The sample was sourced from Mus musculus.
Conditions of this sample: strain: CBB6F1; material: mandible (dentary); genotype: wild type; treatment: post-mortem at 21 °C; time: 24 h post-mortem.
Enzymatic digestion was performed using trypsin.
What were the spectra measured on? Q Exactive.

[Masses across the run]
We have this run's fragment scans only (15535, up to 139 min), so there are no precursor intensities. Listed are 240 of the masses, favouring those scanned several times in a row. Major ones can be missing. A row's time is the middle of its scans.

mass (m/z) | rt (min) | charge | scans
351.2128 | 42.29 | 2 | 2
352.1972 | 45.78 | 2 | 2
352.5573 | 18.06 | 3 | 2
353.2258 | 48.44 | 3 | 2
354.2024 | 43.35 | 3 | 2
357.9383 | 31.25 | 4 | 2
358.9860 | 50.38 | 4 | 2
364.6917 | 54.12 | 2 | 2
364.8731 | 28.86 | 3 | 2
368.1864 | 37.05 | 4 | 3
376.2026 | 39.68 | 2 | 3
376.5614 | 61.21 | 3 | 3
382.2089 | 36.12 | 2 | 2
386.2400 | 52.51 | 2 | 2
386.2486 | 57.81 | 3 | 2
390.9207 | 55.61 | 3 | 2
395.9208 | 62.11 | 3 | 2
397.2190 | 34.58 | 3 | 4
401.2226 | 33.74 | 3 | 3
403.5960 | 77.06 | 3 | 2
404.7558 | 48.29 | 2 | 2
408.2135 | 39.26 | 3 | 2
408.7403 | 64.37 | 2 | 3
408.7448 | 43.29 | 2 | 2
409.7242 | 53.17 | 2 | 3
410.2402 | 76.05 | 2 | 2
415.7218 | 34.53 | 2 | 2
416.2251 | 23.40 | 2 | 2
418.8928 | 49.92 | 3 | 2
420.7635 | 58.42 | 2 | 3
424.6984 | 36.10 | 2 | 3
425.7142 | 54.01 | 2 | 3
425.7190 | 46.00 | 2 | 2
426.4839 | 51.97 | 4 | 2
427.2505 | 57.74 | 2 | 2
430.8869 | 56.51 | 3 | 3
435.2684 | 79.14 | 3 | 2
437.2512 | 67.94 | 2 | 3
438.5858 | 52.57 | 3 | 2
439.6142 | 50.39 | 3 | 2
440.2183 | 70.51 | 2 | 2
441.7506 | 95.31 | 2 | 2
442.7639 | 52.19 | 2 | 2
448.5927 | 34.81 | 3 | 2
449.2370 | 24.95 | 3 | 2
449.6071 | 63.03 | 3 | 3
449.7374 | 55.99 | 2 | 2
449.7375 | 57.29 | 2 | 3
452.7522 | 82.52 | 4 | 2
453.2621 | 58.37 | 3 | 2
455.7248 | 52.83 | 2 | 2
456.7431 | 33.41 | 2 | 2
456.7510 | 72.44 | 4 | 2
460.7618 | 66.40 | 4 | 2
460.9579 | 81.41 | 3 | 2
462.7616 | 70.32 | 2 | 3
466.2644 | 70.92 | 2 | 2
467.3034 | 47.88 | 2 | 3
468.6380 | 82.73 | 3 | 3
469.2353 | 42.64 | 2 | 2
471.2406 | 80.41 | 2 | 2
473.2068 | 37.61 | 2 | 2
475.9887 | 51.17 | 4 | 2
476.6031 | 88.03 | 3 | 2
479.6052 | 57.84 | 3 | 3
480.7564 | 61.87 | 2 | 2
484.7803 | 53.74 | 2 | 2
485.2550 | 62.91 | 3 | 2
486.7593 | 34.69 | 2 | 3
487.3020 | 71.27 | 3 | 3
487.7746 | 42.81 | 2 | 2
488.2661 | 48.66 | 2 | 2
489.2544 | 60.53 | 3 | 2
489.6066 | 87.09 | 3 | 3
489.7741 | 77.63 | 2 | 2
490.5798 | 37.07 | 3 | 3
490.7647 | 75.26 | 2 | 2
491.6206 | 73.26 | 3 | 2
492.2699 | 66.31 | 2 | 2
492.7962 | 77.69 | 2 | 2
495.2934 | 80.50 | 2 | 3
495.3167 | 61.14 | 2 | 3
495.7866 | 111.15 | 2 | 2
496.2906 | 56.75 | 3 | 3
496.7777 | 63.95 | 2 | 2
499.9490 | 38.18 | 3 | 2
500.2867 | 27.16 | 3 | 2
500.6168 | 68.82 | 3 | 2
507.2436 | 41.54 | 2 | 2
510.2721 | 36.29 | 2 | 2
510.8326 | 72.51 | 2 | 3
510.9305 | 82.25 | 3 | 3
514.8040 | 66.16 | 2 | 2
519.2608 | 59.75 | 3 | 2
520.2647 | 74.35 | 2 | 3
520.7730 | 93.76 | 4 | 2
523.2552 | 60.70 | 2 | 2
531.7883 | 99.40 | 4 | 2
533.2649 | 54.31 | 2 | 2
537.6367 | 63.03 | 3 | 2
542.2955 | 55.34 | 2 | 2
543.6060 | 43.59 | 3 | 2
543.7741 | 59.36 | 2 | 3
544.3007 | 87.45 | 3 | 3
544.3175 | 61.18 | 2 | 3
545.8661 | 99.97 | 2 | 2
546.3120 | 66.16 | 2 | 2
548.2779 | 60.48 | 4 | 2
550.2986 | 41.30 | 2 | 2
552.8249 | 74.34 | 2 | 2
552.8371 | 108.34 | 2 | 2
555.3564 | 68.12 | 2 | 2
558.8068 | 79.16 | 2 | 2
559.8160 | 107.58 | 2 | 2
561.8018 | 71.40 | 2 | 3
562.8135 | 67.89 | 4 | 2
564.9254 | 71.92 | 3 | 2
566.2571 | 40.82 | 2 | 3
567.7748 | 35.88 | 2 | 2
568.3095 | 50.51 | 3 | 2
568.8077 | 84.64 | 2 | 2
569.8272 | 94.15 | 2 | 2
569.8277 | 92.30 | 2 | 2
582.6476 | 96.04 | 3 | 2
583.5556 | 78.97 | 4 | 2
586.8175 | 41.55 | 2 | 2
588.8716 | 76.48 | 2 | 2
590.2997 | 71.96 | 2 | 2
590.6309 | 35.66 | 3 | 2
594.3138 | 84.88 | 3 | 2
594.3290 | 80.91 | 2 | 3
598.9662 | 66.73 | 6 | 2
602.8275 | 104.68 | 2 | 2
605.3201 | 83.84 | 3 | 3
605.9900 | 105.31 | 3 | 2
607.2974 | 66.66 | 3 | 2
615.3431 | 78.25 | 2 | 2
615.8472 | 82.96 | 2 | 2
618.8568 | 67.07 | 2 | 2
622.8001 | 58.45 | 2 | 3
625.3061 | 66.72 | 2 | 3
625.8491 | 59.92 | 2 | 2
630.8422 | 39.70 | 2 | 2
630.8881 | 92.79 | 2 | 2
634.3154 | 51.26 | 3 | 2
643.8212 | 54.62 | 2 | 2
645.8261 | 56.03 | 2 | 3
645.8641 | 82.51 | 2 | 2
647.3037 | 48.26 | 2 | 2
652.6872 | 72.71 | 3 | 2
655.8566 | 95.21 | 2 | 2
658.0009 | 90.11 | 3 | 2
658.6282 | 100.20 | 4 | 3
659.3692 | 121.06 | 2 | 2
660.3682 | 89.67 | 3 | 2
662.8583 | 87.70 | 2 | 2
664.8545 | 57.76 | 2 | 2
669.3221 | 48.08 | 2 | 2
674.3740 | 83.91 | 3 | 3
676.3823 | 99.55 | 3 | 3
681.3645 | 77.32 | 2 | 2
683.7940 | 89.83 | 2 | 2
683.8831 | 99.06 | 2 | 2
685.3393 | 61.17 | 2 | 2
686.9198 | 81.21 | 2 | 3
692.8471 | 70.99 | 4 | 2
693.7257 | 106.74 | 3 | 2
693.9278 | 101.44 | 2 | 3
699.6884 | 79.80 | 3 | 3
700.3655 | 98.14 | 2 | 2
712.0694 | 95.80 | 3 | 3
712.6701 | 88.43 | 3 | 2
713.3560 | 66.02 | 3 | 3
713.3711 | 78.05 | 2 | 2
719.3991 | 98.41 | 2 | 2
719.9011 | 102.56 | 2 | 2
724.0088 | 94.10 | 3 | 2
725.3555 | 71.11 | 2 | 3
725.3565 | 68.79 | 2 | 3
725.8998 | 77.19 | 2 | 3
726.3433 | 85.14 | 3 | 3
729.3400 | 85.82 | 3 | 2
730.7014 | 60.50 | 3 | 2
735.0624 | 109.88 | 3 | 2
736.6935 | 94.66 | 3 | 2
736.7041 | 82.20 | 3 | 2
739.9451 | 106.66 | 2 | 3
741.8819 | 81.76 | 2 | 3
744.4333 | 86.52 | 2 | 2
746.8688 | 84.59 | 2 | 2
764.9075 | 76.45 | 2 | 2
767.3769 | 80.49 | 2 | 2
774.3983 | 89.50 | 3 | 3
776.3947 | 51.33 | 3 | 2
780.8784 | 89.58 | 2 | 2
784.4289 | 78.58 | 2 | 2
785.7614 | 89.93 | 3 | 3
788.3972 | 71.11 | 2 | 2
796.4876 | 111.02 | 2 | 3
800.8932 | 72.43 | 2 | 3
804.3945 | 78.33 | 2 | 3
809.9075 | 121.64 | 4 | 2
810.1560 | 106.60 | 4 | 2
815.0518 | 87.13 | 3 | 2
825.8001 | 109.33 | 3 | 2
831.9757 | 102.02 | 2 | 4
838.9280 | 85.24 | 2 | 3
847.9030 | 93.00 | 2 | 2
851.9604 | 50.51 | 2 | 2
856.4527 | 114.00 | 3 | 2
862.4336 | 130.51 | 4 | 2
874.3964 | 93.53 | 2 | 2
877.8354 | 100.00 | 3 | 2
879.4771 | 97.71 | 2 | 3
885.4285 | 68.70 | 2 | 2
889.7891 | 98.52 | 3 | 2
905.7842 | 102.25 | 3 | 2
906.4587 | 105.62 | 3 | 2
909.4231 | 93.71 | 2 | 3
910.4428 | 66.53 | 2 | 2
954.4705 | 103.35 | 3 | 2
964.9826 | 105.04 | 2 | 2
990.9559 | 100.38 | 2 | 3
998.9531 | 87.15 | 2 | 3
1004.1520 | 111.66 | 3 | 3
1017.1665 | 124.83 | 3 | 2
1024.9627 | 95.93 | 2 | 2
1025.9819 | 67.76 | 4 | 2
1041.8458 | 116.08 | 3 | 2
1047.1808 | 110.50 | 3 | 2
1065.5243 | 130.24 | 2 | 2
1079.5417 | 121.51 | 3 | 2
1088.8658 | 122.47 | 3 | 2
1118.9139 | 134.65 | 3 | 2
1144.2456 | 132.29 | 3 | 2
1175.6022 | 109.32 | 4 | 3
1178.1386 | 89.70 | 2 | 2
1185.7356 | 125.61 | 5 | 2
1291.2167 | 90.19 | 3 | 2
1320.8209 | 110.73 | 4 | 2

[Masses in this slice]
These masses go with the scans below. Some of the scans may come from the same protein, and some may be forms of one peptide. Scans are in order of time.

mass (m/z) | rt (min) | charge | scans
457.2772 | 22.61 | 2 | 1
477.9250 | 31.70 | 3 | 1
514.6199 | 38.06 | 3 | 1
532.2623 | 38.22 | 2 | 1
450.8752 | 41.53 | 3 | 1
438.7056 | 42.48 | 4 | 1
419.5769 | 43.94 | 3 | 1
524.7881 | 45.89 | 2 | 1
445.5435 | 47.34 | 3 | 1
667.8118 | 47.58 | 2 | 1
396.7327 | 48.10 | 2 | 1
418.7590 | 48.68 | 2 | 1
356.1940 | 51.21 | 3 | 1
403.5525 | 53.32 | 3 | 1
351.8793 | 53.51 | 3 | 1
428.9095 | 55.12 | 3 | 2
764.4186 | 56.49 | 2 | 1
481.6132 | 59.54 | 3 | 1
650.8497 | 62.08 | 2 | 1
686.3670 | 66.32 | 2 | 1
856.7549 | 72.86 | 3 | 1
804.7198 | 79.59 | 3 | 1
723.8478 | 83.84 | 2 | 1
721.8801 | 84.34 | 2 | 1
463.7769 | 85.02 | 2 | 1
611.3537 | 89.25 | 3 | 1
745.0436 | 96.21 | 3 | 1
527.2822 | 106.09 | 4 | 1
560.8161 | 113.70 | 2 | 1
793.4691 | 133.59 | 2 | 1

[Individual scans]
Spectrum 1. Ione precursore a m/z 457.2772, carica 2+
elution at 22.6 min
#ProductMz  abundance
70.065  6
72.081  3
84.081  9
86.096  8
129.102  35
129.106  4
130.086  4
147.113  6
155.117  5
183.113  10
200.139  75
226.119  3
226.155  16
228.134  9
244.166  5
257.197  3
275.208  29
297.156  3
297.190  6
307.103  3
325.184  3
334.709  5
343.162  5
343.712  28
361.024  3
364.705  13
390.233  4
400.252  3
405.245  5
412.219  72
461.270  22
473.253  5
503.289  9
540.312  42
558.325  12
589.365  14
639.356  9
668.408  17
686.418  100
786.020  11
Peak identities: y1+ +K at 147.113 | y2+ +K at 275.208 | y3+ +D at 390.233 | y4+ +A at 461.270 | y5+ +K at 589.365 | y6+ +P at 686.418 | y6++ at 343.712 | y7++ +L at 400.252 | b2+ +NL at 228.134 | b3+ +P at 325.184 | b6+ +KAD at 639.356 | y1-H2O+ at 129.102 | y1-NH3+ at 130.086 | y2-H2O+ at 257.197 | y6-H2O+ at 668.408 | y6-H2O++ at 334.709 | a2+ at 200.139 | a3+ at 297.190 | internal PK at 226.155 | internal PKAD at 412.219 | internal PKADK at 540.312 | imm. P at 70.065 | imm. K-NH3 at 84.081 | imm. L/I at 86.096
Suggested sequence: NLPKADKK
Confidence in the match: 99%

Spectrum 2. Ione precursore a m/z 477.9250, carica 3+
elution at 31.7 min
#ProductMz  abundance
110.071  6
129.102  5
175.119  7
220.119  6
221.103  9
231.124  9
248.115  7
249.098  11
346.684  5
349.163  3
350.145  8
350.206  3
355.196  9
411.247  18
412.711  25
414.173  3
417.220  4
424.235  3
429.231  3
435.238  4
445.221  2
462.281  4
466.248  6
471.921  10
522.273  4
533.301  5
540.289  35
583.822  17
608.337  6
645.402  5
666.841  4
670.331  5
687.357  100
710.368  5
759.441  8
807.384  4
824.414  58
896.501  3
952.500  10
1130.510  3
Peak identities: y1+ +R at 175.119 | y3+ +HV at 411.247 | y4+ +E at 540.289 | y5+ +F at 687.357 | y6+ +H at 824.414 | y6++ at 412.711 | y8++ +LK at 533.301 | y9++ +T at 583.822 | y10+++ +H at 435.238 | y4-H2O+ at 522.273 | y5-NH3+ at 670.331 | y6-NH3+ at 807.384 | b2-H2O+ at 248.115 | b2-NH3+ at 249.098 | b3-H2O+ at 349.163 | b3-NH3+ at 350.145 | precursor-H2O+++ at 471.921 | imm. H at 110.071
Suggested sequence: QHTLKHFEHVR
Confidence in the match: 99%

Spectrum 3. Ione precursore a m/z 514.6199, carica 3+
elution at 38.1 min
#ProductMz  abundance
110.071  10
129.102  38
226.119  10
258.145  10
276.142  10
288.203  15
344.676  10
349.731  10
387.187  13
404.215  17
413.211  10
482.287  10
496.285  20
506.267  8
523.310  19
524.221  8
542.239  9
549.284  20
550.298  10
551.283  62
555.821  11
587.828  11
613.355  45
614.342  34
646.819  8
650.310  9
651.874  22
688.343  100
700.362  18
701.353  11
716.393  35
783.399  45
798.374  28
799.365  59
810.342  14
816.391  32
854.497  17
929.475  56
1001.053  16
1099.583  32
Peak identities: y3+ +QEK at 404.215 | y4+ +F at 551.283 | y4++ at 276.142 | y5+ +H at 688.343 | y5++ at 344.676 | y6+ +Q at 816.391 | y7+ +I at 929.475 | y9+ +AV at 1099.583 | y9++ at 550.298 | y10++ +K at 614.342 | b6+ at 613.355 | b8+ +IQ at 854.497 | b9++ +H at 496.285 | y1-H2O+ at 129.102 | y2-H2O+ at 258.145 | y3-NH3+ at 387.187 | y6-H2O+ at 798.374 | y6-NH3+ at 799.365 | y8-NH3++ at 506.267 | imm. H at 110.071
Suggested sequence: ADKKAVIQHFQEK
Confidence in the match: 99%

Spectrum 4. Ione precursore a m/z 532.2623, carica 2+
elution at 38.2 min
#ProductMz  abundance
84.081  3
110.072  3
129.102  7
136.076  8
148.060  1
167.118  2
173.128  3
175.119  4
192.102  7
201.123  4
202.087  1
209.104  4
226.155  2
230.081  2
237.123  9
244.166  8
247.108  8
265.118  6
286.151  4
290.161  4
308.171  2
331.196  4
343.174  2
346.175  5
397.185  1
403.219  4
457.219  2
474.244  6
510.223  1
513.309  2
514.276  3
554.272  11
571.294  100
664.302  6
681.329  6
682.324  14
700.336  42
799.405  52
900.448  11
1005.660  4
Peak identities: y1+ +R at 175.119 | y4+ +NNA at 474.244 | y5+ +P at 571.294 | y5++ at 286.151 | y6+ +E at 700.336 | y7+ +V at 799.405 | y8+ +T at 900.448 | b2+ +YT at 265.118 | y3-NH3+ at 343.174 | y4-NH3+ at 457.219 | y5-NH3+ at 554.272 | y6-H2O+ at 682.324 | b2-H2O+ at 247.108 | b3-H2O+ at 346.175 | a2+ at 237.123 | internal TV-CO at 173.128 | internal TV at 201.123 | internal PNNA at 397.185 | imm. Y at 136.076
Suggested sequence: YTVEPNNAR
Confidence in the match: 99%

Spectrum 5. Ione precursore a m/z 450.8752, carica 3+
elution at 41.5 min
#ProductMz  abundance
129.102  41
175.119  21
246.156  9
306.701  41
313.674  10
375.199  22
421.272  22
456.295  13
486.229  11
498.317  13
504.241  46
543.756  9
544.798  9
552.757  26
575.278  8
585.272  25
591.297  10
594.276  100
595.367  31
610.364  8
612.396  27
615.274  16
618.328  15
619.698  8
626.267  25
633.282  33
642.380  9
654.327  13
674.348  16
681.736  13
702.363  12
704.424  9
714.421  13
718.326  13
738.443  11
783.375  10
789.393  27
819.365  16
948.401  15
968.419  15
Peak identities: y1+ +R at 175.119 | y3+ +AE at 375.199 | y4+ +E at 504.241 | y5+ +E at 633.282 | y6+ +W at 819.365 | y7+ +E at 948.401 | y8++ +R at 552.757 | y9++ +M(+15.99) at 626.267 | b5+ at 718.326 | y4-H2O+ at 486.229 | y5-H2O+ at 615.274 | y8-H2O++ at 543.756 | y9-CH4SO++ at 594.276 | b6-CH4SO+ at 783.375
Suggested sequence: VM(+15.99)REWEEAER
Confidence in the match: 99%

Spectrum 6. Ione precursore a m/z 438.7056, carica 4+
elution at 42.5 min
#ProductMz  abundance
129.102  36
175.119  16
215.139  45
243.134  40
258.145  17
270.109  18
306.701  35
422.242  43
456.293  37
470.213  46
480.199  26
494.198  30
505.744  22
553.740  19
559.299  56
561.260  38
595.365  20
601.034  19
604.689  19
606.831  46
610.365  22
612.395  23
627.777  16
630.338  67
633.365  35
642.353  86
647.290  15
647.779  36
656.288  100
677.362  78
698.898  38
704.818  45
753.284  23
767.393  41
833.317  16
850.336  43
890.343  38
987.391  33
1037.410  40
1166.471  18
Peak identities: y3+ +FQK at 422.242 | y4+ +H at 559.299 | y5+ +A at 630.338 | y6+ +H at 767.393 | y8++ +NE at 505.744 | y10++ +DE at 627.777 | y11++ +G at 656.288 | y12++ +P at 704.818 | y12+++ at 470.213 | b2+ +LE at 243.134 | y1-H2O+ at 129.102 | y2-NH3+ at 258.145 | y9-H2O++ at 561.260 | y11-H2O++ at 647.290 | y11-NH3++ at 647.779 | a2+ at 215.139 | internal PGD at 270.109
Suggested sequence: LETPGDENEHAHFQK
Confidence in the match: 99%

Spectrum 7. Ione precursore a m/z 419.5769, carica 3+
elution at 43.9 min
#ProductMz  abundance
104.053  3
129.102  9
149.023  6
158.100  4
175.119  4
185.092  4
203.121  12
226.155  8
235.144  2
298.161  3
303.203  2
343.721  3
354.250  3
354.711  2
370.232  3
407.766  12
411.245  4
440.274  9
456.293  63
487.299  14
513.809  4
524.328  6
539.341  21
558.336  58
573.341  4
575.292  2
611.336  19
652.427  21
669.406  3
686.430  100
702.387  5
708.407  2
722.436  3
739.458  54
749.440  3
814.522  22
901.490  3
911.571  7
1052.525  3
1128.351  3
Peak identities: y1+ +R at 175.119 | y4+ +AQI at 487.299 | y5+ +A at 558.336 | y6+ +K at 686.430 | y6++ at 343.721 | y7+ +K at 814.522 | y7++ at 407.766 | y8+ +P at 911.571 | y8++ at 456.293 | y9++ +D at 513.809 | y6-NH3+ at 669.406 | a2+ at 203.121 | internal PK at 226.155 | internal PKK at 354.250 | imm. M at 104.053
Suggested sequence: MVDPKKAAQIR
Confidence in the match: 99%

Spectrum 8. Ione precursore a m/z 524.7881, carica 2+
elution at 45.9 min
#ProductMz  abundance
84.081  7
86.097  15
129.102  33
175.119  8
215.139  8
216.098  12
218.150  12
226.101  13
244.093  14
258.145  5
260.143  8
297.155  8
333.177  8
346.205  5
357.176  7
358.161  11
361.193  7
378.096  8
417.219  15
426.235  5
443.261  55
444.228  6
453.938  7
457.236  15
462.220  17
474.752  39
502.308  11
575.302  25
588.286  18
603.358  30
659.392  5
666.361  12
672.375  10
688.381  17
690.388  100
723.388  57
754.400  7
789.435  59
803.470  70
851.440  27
Peak identities: y2+ +AK at 218.150 | y3+ +D at 333.177 | y4+ +E at 462.220 | y5+ +I at 575.302 | y6+ +I at 688.381 | y7+ +T at 789.435 | b2+ +MK at 260.143 | b3+ +T at 361.193 | y1-H2O+ at 129.102 | internal IED at 358.161 | imm. K-NH3 at 84.081 | imm. L/I at 86.097
Suggested sequence: MKTIIEDAK
Confidence in the match: 99%

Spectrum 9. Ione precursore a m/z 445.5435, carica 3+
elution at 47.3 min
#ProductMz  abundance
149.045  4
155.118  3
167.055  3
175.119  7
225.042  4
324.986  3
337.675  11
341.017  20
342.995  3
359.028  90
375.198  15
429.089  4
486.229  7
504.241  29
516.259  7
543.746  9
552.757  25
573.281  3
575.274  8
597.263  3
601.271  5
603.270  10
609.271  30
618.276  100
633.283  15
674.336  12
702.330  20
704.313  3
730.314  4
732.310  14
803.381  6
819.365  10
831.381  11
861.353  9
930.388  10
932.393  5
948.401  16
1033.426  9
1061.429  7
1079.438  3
Relative to scan 5, the neutral mass is about 16.00 Da lighter. Recurring here: that scan's y1+, y3+, y4+, y5+, y6+, y7+ and y8++. Shifted by that mass, divided by the ion's charge: that scan's y9++ to 618.276.
Peak identities: y1+ +R at 175.119 | y3+ +AE at 375.198 | y4+ +E at 504.241 | y5+ +E at 633.283 | y6+ +W at 819.365 | y7+ +E at 948.401 | y8++ +R at 552.757 | y9++ +M at 618.276 | b4+ at 516.259 | b6+ +WE at 831.381 | y4-H2O+ at 486.229 | y7-H2O+ at 930.388 | y8-H2O++ at 543.746 | y9-H2O++ at 609.271 | a6+ at 803.381 | internal REWE at 601.271 | internal MREW at 603.270
Suggested sequence: VMREWEEAER
Confidence in the match: 99%

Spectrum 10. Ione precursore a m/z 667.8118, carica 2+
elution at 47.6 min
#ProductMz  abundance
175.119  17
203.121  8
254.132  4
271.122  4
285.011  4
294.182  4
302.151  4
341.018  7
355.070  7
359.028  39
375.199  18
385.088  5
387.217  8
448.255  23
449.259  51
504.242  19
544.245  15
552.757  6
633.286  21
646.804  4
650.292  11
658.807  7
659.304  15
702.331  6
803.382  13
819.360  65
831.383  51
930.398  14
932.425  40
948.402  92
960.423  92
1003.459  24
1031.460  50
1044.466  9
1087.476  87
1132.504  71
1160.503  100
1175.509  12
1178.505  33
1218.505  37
The same neutral mass as scan 9, in a different charge state and at about the same time. The peaks in common include that scan's b6+, y1+, y3+, y4+, y5+, y6+, y7+ and y8++.
Peak identities: y1+ +R at 175.119 | y3+ +AE at 375.199 | y4+ +E at 504.242 | y5+ +E at 633.286 | y6+ +W at 819.360 | y7+ +E at 948.402 | y8++ +R at 552.757 | b3+ +VMR at 387.217 | b5+ +EW at 702.331 | b6+ +E at 831.383 | b7+ +E at 960.423 | b8+ +A at 1031.460 | b9+ +E at 1160.503 | y7-H2O+ at 930.398 | y8-NH3+ at 1087.476 | y8-NH3++ at 544.245 | a2+ at 203.121 | a6+ at 803.382 | a7+ at 932.425 | a9+ at 1132.504 | precursor-H2O++ at 658.807 | precursor-NH3++ at 659.304
Suggested sequence: VMREWEEAER
Confidence in the match: 99%

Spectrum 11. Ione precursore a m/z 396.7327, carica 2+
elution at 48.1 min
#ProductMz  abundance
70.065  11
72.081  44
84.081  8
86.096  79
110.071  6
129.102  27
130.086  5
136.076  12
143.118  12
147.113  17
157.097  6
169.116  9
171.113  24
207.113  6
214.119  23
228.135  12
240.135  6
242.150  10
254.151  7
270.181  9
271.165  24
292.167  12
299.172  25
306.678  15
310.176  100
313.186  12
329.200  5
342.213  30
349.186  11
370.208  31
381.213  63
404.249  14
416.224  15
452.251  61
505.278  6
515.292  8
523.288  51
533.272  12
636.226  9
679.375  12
Peak identities: y1+ +K at 147.113 | y2+ +Y at 310.176 | y3+ +A at 381.213 | y4+ +A at 452.251 | y5+ +A at 523.288 | y7+ +GV at 679.375 | b2+ +LG at 171.113 | b3+ +V at 270.181 | y1-H2O+ at 129.102 | y1-NH3+ at 130.086 | y2-H2O+ at 292.167 | a2+ at 143.118 | internal GV at 157.097 | internal AAA at 214.119 | internal GVA at 228.135 | internal VAA at 242.150 | internal GVAA at 299.172 | internal VAAA at 313.186 | imm. V at 72.081 | imm. K-NH3 at 84.081 | imm. L/I at 86.096 | imm. Y at 136.076
Suggested sequence: LGVAAAYK
Confidence in the match: 99%

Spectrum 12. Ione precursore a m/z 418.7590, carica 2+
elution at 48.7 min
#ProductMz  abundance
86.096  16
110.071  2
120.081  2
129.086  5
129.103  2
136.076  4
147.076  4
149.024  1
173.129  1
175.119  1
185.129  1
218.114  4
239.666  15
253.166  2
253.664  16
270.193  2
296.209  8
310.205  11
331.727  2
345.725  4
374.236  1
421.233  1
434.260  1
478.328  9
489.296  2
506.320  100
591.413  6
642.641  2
Peak identities: y2+ +GA at 147.076 | y3+ +A at 218.114 | b2+ +LR at 270.193 | b4+ +VH at 506.320 | b4++ at 253.664 | b5++ +I at 310.205 | b6++ +A at 345.725 | b7++ +G at 374.236 | b2-NH3+ at 253.166 | b4-NH3+ at 489.296 | a4+ at 478.328 | internal IA at 185.129 | imm. L/I at 86.096 | imm. H at 110.071
Suggested sequence: LRVHIAGA
Confidence in the match: 98%

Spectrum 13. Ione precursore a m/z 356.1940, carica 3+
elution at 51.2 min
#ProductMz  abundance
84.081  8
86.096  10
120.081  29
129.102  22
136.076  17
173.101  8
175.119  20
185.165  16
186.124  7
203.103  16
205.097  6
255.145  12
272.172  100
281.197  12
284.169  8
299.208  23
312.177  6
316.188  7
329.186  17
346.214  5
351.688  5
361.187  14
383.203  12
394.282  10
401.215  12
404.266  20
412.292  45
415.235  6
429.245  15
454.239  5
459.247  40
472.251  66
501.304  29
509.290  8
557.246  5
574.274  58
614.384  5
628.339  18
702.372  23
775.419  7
Peak identities: y1+ +R at 175.119 | y2+ +P at 272.172 | y3+ +E at 401.215 | y4+ +A at 472.251 | y6+ +GV at 628.339 | y7+ +F at 775.419 | y2-NH3+ at 255.145 | y3-H2O+ at 383.203 | y4-H2O+ at 454.239 | imm. K-NH3 at 84.081 | imm. F at 120.081 | imm. Y at 136.076
Suggested sequence: YKFGVAEPR
Confidence in the match: 99%

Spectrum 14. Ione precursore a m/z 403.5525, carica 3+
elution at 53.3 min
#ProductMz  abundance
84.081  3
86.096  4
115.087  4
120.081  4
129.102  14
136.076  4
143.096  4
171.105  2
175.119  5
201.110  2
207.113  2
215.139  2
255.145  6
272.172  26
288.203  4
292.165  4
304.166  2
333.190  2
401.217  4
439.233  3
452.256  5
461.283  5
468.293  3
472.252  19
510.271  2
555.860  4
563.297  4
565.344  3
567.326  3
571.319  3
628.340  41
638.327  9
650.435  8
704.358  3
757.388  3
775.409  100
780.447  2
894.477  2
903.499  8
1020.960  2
Relative to scan 13, the neutral mass is about 142.08 Da heavier. Recurring here: scan 13's y1+, y2+, y3+, y4+, y6+ and y7+.
Peak identities: y1+ +R at 175.119 | y2+ +P at 272.172 | y3+ +E at 401.217 | y3++ at 201.110 | y4+ +A at 472.252 | y5+ +V at 571.319 | y6+ +G at 628.340 | y7+ +F at 775.409 | y8+ +K at 903.499 | y8++ at 452.256 | b6+ at 638.327 | y2-NH3+ at 255.145 | b5-H2O+ at 563.297 | a2+ at 115.087 | internal YK at 292.165 | internal FGV at 304.166 | internal KFG at 333.190 | internal YKF at 439.233 | internal AYKF at 510.271 | imm. K-NH3 at 84.081 | imm. F at 120.081 | imm. Y at 136.076
Suggested sequence: AAYKFGVAEPR
Confidence in the match: 99%

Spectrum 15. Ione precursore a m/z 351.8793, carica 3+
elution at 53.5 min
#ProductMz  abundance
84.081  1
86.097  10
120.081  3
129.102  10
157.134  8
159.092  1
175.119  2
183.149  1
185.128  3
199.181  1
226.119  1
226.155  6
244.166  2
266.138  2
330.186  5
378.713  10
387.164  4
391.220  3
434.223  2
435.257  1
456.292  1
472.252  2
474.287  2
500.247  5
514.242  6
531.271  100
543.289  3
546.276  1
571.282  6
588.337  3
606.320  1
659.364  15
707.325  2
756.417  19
Peak identities: y1+ +R at 175.119 | y3+ +QM at 434.223 | y4+ +P at 531.271 | y4++ at 266.138 | y5+ +K at 659.364 | y5++ at 330.186 | y6+ +P at 756.417 | y6++ at 378.713 | y7++ +L at 435.257 | b2+ +AL at 185.128 | y4-NH3+ at 514.242 | a2+ at 157.134 | internal PQ at 226.119 | internal PK at 226.155 | imm. K-NH3 at 84.081 | imm. L/I at 86.097
Suggested sequence: ALLPKPQMR
Confidence in the match: 99%

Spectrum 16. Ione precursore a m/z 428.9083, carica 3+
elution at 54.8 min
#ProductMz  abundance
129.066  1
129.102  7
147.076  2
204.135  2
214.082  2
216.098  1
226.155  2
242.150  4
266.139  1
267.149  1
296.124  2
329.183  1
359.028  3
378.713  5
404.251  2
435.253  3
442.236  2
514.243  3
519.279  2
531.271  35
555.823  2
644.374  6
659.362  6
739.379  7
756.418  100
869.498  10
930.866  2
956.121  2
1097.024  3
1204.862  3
Compared with scan 15, the neutral mass is about 231.09 Da heavier. Shared peaks include that scan's y4+, y4++, y5+, y6+, y6++ and y7++.
Peak identities: y4+ at 531.271 | y4++ at 266.139 | y5+ +K at 659.362 | y6+ +P at 756.418 | y6++ at 378.713 | y7+ +L at 869.498 | y7++ at 435.253 | y10++ +GAL at 555.823 | y4-NH3+ at 514.243 | y6-NH3+ at 739.379 | b3-H2O+ at 214.082 | a2+ at 147.076 | internal GA at 129.066 | internal SGA at 216.098 | internal PK at 226.155 | internal GAL at 242.150 | internal SGAL at 329.183
Suggested sequence: SSGALLPKPQMR
Confidence in the match: 90%

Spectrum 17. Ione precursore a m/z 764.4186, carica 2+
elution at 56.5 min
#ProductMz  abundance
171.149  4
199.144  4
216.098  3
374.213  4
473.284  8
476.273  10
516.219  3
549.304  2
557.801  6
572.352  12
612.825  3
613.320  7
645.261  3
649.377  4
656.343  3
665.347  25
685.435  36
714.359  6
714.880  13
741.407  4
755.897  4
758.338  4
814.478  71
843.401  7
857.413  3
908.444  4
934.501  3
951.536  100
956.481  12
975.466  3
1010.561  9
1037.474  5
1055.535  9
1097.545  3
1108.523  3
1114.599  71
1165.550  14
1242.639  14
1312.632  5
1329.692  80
Peak identities: y3+ +QAR at 374.213 | y4+ +V at 473.284 | y5+ +V at 572.352 | y6+ +L at 685.435 | y7+ +E at 814.478 | y8+ +H at 951.536 | y8++ at 476.273 | y9+ +Y at 1114.599 | y9++ at 557.801 | y11+ +SQ at 1329.692 | y11++ at 665.347 | y12++ +V at 714.880 | b2+ +VV at 199.144 | b6+ at 714.359 | b7+ +E at 843.401 | b8+ +L at 956.481 | y8-NH3+ at 934.501 | y10-H2O++ at 612.825 | y10-NH3++ at 613.320 | y11-H2O++ at 656.343 | a2+ at 171.149 | precursor-NH3++ at 755.897 | internal SQ at 216.098 | internal SQYH at 516.219
Suggested sequence: VVSQYHELVVQAR
Confidence in the match: 99%

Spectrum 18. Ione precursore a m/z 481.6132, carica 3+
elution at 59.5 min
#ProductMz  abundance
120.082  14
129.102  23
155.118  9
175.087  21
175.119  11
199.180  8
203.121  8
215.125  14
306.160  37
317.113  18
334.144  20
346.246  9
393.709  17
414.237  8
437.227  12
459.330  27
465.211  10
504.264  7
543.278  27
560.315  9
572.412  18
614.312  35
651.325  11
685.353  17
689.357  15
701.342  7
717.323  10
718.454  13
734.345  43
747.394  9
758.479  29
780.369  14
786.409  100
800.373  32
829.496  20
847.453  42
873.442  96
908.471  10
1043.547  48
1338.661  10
Peak identities: y3+ +KAK at 346.246 | y4+ +L at 459.330 | y5+ +L at 572.412 | y7+ +DA at 758.479 | b4+ at 414.237 | b5+ +E at 543.278 | b6+ +A at 614.312 | b7+ +A at 685.353 | b8+ +D at 800.373 | y1-H2O+ at 129.102
Suggested sequence: KAVDEAADALLKAK
Confidence in the match: 99%

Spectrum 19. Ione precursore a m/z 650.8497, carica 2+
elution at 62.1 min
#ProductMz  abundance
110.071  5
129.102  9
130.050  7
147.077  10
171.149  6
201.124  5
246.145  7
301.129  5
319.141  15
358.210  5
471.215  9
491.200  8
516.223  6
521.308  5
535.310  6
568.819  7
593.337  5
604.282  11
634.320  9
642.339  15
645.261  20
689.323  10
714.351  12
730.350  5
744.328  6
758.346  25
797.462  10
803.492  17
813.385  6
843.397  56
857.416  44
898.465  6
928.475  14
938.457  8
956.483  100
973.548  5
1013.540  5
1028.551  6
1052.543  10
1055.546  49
Against scan 17, the neutral mass is about 227.14 Da lighter. Recurring here: that scan's b6+, b7+ and b8+. Shifted by that mass: that scan's y3+ to 147.077 (y1+ here), y4+ to 246.145 (y2+ here).
Peak identities: y1+ +Q at 147.077 | y2+ +V at 246.145 | b6+ at 714.351 | b7+ +E at 843.397 | b8+ +L at 956.483 | b9+ +V at 1055.546 | y1-NH3+ at 130.050 | a2+ at 171.149 | precursor-NH3++ at 642.339 | internal YH at 301.129 | internal SQYH at 516.223 | imm. H at 110.071
Suggested sequence: VVSQYHELVVQ
Confidence in the match: 95%

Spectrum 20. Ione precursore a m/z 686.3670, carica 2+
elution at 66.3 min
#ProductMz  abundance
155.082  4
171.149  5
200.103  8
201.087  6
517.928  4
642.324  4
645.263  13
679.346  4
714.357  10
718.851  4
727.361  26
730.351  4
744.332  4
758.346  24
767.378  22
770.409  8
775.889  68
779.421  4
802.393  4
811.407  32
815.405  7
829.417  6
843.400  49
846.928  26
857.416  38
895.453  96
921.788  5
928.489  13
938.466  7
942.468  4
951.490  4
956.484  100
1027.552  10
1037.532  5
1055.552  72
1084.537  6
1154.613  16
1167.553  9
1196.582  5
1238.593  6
Compared with scan 19, this peptide measures about 71.03 Da heavier. Shared peaks include that scan's b6+, b7+, b8+ and b9+.
Peak identities: b6+ at 714.357 | b7+ +E at 843.400 | b8+ +L at 956.484 | b9+ +V at 1055.552 | b10+ +V at 1154.613 | y2-H2O+ at 200.103 | y2-NH3+ at 201.087 | b8-H2O+ at 938.466 | b9-H2O+ at 1037.532 | a2+ at 171.149 | a7+ at 815.405 | a8+ at 928.489 | a9+ at 1027.552
Suggested sequence: VVSQYHELVVQA
Confidence in the match: 75%
Other possibilities: something else - 25%

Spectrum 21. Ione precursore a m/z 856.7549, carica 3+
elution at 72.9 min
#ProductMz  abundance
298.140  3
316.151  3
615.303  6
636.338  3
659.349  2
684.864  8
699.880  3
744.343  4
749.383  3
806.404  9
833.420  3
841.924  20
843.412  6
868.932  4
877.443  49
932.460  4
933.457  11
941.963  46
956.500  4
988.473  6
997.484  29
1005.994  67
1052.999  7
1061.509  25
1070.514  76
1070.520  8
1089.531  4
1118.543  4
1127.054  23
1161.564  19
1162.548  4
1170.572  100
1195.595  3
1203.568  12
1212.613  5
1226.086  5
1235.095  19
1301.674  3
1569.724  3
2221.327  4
Peak identities: y5+ at 615.303 | y6+ +E at 744.343 | y7+ +V at 843.412 | y8+ +L at 956.500 | y10+ +QQ at 1212.613 | y11++ +R at 684.864 | y12++ +E at 749.383 | y13++ +N at 806.404 | y14++ +A at 841.924 | y15++ +A at 877.443 | y16++ +E at 941.963 | y17++ +Q at 1005.994 | y18++ +E at 1070.514 | y19++ +L at 1127.054 | y20++ +S at 1170.572 | y21++ +E at 1235.095 | b3+ +VES at 316.151 | y10-NH3+ at 1195.595 | y15-NH3++ at 868.932 | y16-NH3++ at 933.457 | y17-NH3++ at 997.484 | y18-H2O++ at 1061.509 | y19-NH3++ at 1118.543 | y20-H2O++ at 1161.564 | y21-H2O++ at 1226.086 | b3-H2O+ at 298.140
Suggested sequence: VESLEQEAANERQQLVETHMAR
Confidence in the match: 99%

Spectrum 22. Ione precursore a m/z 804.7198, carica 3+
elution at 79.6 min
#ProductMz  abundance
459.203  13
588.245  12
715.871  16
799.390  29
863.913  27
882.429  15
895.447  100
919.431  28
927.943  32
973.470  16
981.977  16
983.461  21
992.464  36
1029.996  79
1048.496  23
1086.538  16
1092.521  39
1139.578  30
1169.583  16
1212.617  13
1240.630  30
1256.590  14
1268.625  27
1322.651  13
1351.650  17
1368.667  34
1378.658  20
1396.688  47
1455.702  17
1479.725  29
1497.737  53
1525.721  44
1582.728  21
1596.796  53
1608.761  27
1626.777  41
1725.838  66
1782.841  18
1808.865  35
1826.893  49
Against scan 21, this peptide measures about 156.11 Da lighter. Shifted by that mass, divided by the ion's charge: scan 21's y5+ to 459.203 (y4+ here), y6+ to 588.245 (y5+ here), y15++ to 799.390 (y14++ here), y16++ to 863.913 (y15++ here), y17++ to 927.943 (y16++ here).
Peak identities: y4+ at 459.203 | y5+ +E at 588.245 | y10+ at 1212.617 | y12+ +NE at 1455.702 | y14++ +AA at 799.390 | y15++ +E at 863.913 | y16++ +Q at 927.943 | y17++ +E at 992.464 | y19++ +SL at 1092.521 | b15+ at 1725.838 | y16-NH3++ at 919.431 | y17-H2O++ at 983.461
Suggested sequence: VESLEQEAANERQQLVETHMA
Confidence in the match: 99%

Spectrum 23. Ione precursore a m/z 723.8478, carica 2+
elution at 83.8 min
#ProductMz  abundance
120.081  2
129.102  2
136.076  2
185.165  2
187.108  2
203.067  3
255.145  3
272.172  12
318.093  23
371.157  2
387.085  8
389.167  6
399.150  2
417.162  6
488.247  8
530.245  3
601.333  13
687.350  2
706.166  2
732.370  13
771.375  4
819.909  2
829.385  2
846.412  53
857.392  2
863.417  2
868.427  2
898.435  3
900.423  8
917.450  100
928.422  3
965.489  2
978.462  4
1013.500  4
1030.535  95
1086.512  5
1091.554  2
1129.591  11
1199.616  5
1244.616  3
Peak identities: y2+ +PR at 272.172 | y4+ +SE at 488.247 | y5+ +I at 601.333 | y6+ +M at 732.370 | y7+ +N at 846.412 | y8+ +A at 917.450 | y9+ +L at 1030.535 | b2+ +SD at 203.067 | b3+ +D at 318.093 | b4+ +V at 417.162 | b5+ +L at 530.245 | y2-NH3+ at 255.145 | y7-NH3+ at 829.385 | y8-NH3+ at 900.423 | y9-NH3+ at 1013.500 | b4-H2O+ at 399.150 | a4+ at 389.167
Suggested sequence: SDDVLANMISEPR
Confidence in the match: 99%

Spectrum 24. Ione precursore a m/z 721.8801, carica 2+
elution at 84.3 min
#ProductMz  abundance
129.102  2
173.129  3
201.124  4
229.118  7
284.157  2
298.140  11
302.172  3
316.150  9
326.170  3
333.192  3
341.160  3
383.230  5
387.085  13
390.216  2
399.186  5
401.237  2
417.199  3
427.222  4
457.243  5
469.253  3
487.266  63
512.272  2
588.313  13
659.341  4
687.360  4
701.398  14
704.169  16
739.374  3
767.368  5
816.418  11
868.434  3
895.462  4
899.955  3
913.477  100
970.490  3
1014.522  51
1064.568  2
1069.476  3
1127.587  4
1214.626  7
Peak identities: y2+ +WK at 333.192 | y3+ +G at 390.216 | y4+ +P at 487.266 | y5+ +T at 588.313 | y6+ +I at 701.398 | y7+ +D at 816.418 | y8+ +P at 913.477 | y8++ at 457.243 | y9+ +T at 1014.522 | b2+ +LD at 229.118 | b3+ +S at 316.150 | y1-H2O+ at 129.102 | y4-H2O+ at 469.253 | y8-H2O+ at 895.462 | b3-H2O+ at 298.140 | b5-H2O+ at 512.272 | a2+ at 201.124 | internal SIT at 302.172 | internal PDI at 326.170 | internal PGW at 341.160 | internal DSIT at 417.199 | internal ITPD at 427.222
Suggested sequence: LDSITPDITPGWK
Confidence in the match: 99%

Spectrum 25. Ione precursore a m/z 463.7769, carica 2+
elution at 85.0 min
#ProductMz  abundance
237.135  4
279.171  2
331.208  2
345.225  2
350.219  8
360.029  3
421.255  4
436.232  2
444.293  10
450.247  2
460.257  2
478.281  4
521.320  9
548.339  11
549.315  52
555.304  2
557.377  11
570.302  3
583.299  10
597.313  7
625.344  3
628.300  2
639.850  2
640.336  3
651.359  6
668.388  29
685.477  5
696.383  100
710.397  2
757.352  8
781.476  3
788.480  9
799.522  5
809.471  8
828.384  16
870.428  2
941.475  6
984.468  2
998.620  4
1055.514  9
Peak identities: b2+ +VH at 237.135 | b3+ +I at 350.219 | b4+ +A at 421.255 | b5+ +G at 478.281 | b6+ +A at 549.315 | b7+ +F at 696.383 | b8+ +I at 809.471 | a6+ at 521.320 | a7+ at 668.388 | a8+ at 781.476
Suggested sequence: VHIAGAFIV
Confidence in the match: 99%

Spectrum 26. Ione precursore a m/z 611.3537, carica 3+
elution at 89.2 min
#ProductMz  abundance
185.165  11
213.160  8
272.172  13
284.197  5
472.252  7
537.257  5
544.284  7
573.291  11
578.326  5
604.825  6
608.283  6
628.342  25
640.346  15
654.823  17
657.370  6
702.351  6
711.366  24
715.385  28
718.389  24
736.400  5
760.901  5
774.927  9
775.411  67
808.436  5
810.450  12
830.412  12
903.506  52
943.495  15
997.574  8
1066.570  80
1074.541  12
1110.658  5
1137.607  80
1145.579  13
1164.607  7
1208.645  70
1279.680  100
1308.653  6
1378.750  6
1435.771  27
Against scan 14, this peptide measures about 623.40 Da heavier. The peaks in common include that scan's y2+, y4+, y6+, y7+ and y8+.
Peak identities: y2+ +PR at 272.172 | y4+ +AE at 472.252 | y6+ +GV at 628.342 | y7+ +F at 775.411 | y8+ +K at 903.506 | y9+ +Y at 1066.570 | y10+ +A at 1137.607 | y11+ +A at 1208.645 | y11++ at 604.825 | y12+ +A at 1279.680 | y12++ at 640.346 | y13+ +V at 1378.750 | y14+ +G at 1435.771 | y14++ at 718.389 | y15++ +L at 774.927 | y16++ +A at 810.450 | b2+ +IV at 213.160 | b3+ +A at 284.197 | a2+ at 185.165
Suggested sequence: IVALGVAAAYKFGVAEPR
Confidence in the match: 99%

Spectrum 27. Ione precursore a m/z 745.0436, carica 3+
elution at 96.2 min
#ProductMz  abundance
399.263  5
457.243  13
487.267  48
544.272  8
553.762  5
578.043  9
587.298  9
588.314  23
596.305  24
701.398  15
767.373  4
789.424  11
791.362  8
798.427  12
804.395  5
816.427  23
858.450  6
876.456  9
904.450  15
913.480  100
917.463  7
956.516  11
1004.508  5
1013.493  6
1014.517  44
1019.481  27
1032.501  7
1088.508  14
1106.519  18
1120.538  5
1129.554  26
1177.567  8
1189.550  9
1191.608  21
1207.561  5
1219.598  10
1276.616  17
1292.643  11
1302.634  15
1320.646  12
Against scan 24, the neutral mass is about 790.36 Da heavier. Recurring here: that scan's y4+, y5+, y6+, y7+, y8+ and y8++. Shifted by that mass: scan 24's b2+ to 1019.481 (b8+ here), b3+ to 1106.519 (b9+ here).
Peak identities: y4+ at 487.267 | y5+ +T at 588.314 | y6+ +I at 701.398 | y7+ +D at 816.427 | y8+ +P at 913.480 | y8++ at 457.243 | b6+ at 791.362 | b7+ +L at 904.450 | b8+ +D at 1019.481 | b9+ +S at 1106.519 | b9++ at 553.762 | b10+ +I at 1219.598 | b11+ +T at 1320.646 | b9-H2O+ at 1088.508 | b11-H2O+ at 1302.634 | a7+ at 876.456 | a10+ at 1191.608 | a11+ at 1292.643
Suggested sequence: DDFRKELDSITPDITPGWK
Confidence in the match: 99%

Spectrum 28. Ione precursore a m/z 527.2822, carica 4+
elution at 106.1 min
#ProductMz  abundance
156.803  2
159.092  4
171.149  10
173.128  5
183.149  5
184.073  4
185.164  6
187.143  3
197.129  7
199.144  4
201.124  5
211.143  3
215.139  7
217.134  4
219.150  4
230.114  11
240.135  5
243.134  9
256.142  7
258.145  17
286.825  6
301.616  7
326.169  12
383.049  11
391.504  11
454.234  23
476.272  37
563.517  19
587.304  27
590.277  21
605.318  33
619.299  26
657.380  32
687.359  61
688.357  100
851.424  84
Peak identities: -
Suggested sequence: no peptide assigned

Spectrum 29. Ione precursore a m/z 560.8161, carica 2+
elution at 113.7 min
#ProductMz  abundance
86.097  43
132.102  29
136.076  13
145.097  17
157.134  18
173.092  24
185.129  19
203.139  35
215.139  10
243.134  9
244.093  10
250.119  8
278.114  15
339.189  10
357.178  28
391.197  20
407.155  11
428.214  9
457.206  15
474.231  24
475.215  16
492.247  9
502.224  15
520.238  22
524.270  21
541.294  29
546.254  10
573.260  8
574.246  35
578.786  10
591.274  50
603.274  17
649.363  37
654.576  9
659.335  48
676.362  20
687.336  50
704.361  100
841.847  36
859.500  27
Peak identities: y1+ +L at 132.102 | y2+ +A at 203.139 | b2+ +LA at 185.129 | b5+ +LEN at 541.294 | b6+ +Y at 704.361 | y6-H2O+ at 676.362 | b5-NH3+ at 524.270 | b6-NH3+ at 687.336 | a2+ at 157.134 | internal TA-CO at 145.097 | internal TA at 173.092 | internal IT at 215.139 | internal LE at 243.134 | internal EN at 244.093 | internal NY-CO at 250.119 | internal NY at 278.114 | internal LEN at 357.178 | internal NYI at 391.197 | internal ENY at 407.155 | internal ALEN at 428.214 | internal NYIT at 492.247 | internal LENY at 520.238 | imm. L/I at 86.097 | imm. Y at 136.076
Suggested sequence: LALENYITAL
Confidence in the match: 99%

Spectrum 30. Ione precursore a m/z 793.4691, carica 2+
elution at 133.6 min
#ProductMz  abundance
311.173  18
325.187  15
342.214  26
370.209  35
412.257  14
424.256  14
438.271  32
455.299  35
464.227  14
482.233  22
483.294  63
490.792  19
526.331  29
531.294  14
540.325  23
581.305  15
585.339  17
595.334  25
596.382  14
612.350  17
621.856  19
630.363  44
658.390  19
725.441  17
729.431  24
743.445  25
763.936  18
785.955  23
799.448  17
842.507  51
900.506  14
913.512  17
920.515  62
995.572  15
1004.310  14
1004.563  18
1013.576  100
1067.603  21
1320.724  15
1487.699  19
Peak identities: b5+ at 370.209 | b6+ +L at 483.294 | b7+ +L at 596.382 | b8+ +F at 743.445 | b9+ +V at 842.507 | b12+ +GGG at 1013.576 | b8-H2O+ at 725.441 | b12-H2O+ at 995.572 | a5+ at 342.214 | a6+ at 455.299
Suggested sequence: IAGAGLLFVGGGIGGTIL
Confidence in the match: 85%
Other possibilities: something else - 15%

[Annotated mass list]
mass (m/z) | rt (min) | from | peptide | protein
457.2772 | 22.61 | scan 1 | NLPKADKK | App
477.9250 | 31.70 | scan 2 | QHTLKHFEHVR | App
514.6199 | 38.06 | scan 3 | ADKKAVIQHFQEK | App
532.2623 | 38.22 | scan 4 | YTVEPNNAR | Cacna2d1
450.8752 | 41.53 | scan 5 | VM(+15.99)REWEEAER | App
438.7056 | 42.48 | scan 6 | LETPGDENEHAHFQK | App
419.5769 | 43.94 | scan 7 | MVDPKKAAQIR | App
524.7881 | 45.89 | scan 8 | MKTIIEDAK | Immt
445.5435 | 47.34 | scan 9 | VMREWEEAER | App
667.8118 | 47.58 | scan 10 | VMREWEEAER | App
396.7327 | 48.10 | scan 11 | LGVAAAYK | Cox6c
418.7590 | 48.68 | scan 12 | LRVHIAGA | Cox6c
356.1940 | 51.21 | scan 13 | YKFGVAEPR | Cox6c
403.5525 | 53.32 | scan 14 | AAYKFGVAEPR | Cox6c
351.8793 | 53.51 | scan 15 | ALLPKPQMR | Cox6c
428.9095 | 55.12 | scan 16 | SSGALLPKPQMR | Cox6c
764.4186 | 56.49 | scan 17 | VVSQYHELVVQAR | Immt
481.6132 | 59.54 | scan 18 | KAVDEAADALLKAK | Immt
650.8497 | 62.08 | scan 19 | VVSQYHELVVQ | Immt
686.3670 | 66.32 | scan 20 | VVSQYHELVVQA (uncertain) | Immt, if the peptide is right
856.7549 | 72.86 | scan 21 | VESLEQEAANERQQLVETHMAR | App
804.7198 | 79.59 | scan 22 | VESLEQEAANERQQLVETHMA | App
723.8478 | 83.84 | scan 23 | SDDVLANMISEPR | App
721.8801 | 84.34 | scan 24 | LDSITPDITPGWK | Immt
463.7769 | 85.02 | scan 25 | VHIAGAFIV | Cox6c
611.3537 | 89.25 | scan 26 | IVALGVAAAYKFGVAEPR | Cox6c
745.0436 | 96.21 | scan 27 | DDFRKELDSITPDITPGWK | Immt
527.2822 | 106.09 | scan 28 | unlabelled | -
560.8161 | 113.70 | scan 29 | LALENYITAL | App
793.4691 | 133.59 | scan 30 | IAGAGLLFVGGGIGGTIL | Immt

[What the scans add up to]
- Scans 1, 2, 3, 5, 6, 7, 9, 10, 21, 22, 23 and 29: 10 peptides of Amyloid-beta precursor protein (App, P12023). These scans cover residues 379-393, 409-418, 422-460, 471-480, 506-527 and 573-585 of its 770 residues.
- Scans 8, 17, 18, 19, 24, 27 and 30: 7 peptides of MICOS complex subunit Mic60 (Immt, Q8CAQ8). These scans cover residues 46-63, 285-298, 304-312 and 353-384 of its 757 residues. Scan 20 may belong here too.
- Scans 11, 12, 13, 14, 15, 16, 25 and 26: 8 peptides of Cytochrome c oxidase subunit 6C (Cox6c, Q9CPQ1). These scans cover residues 2-13 and 20-46 of its 76 residues.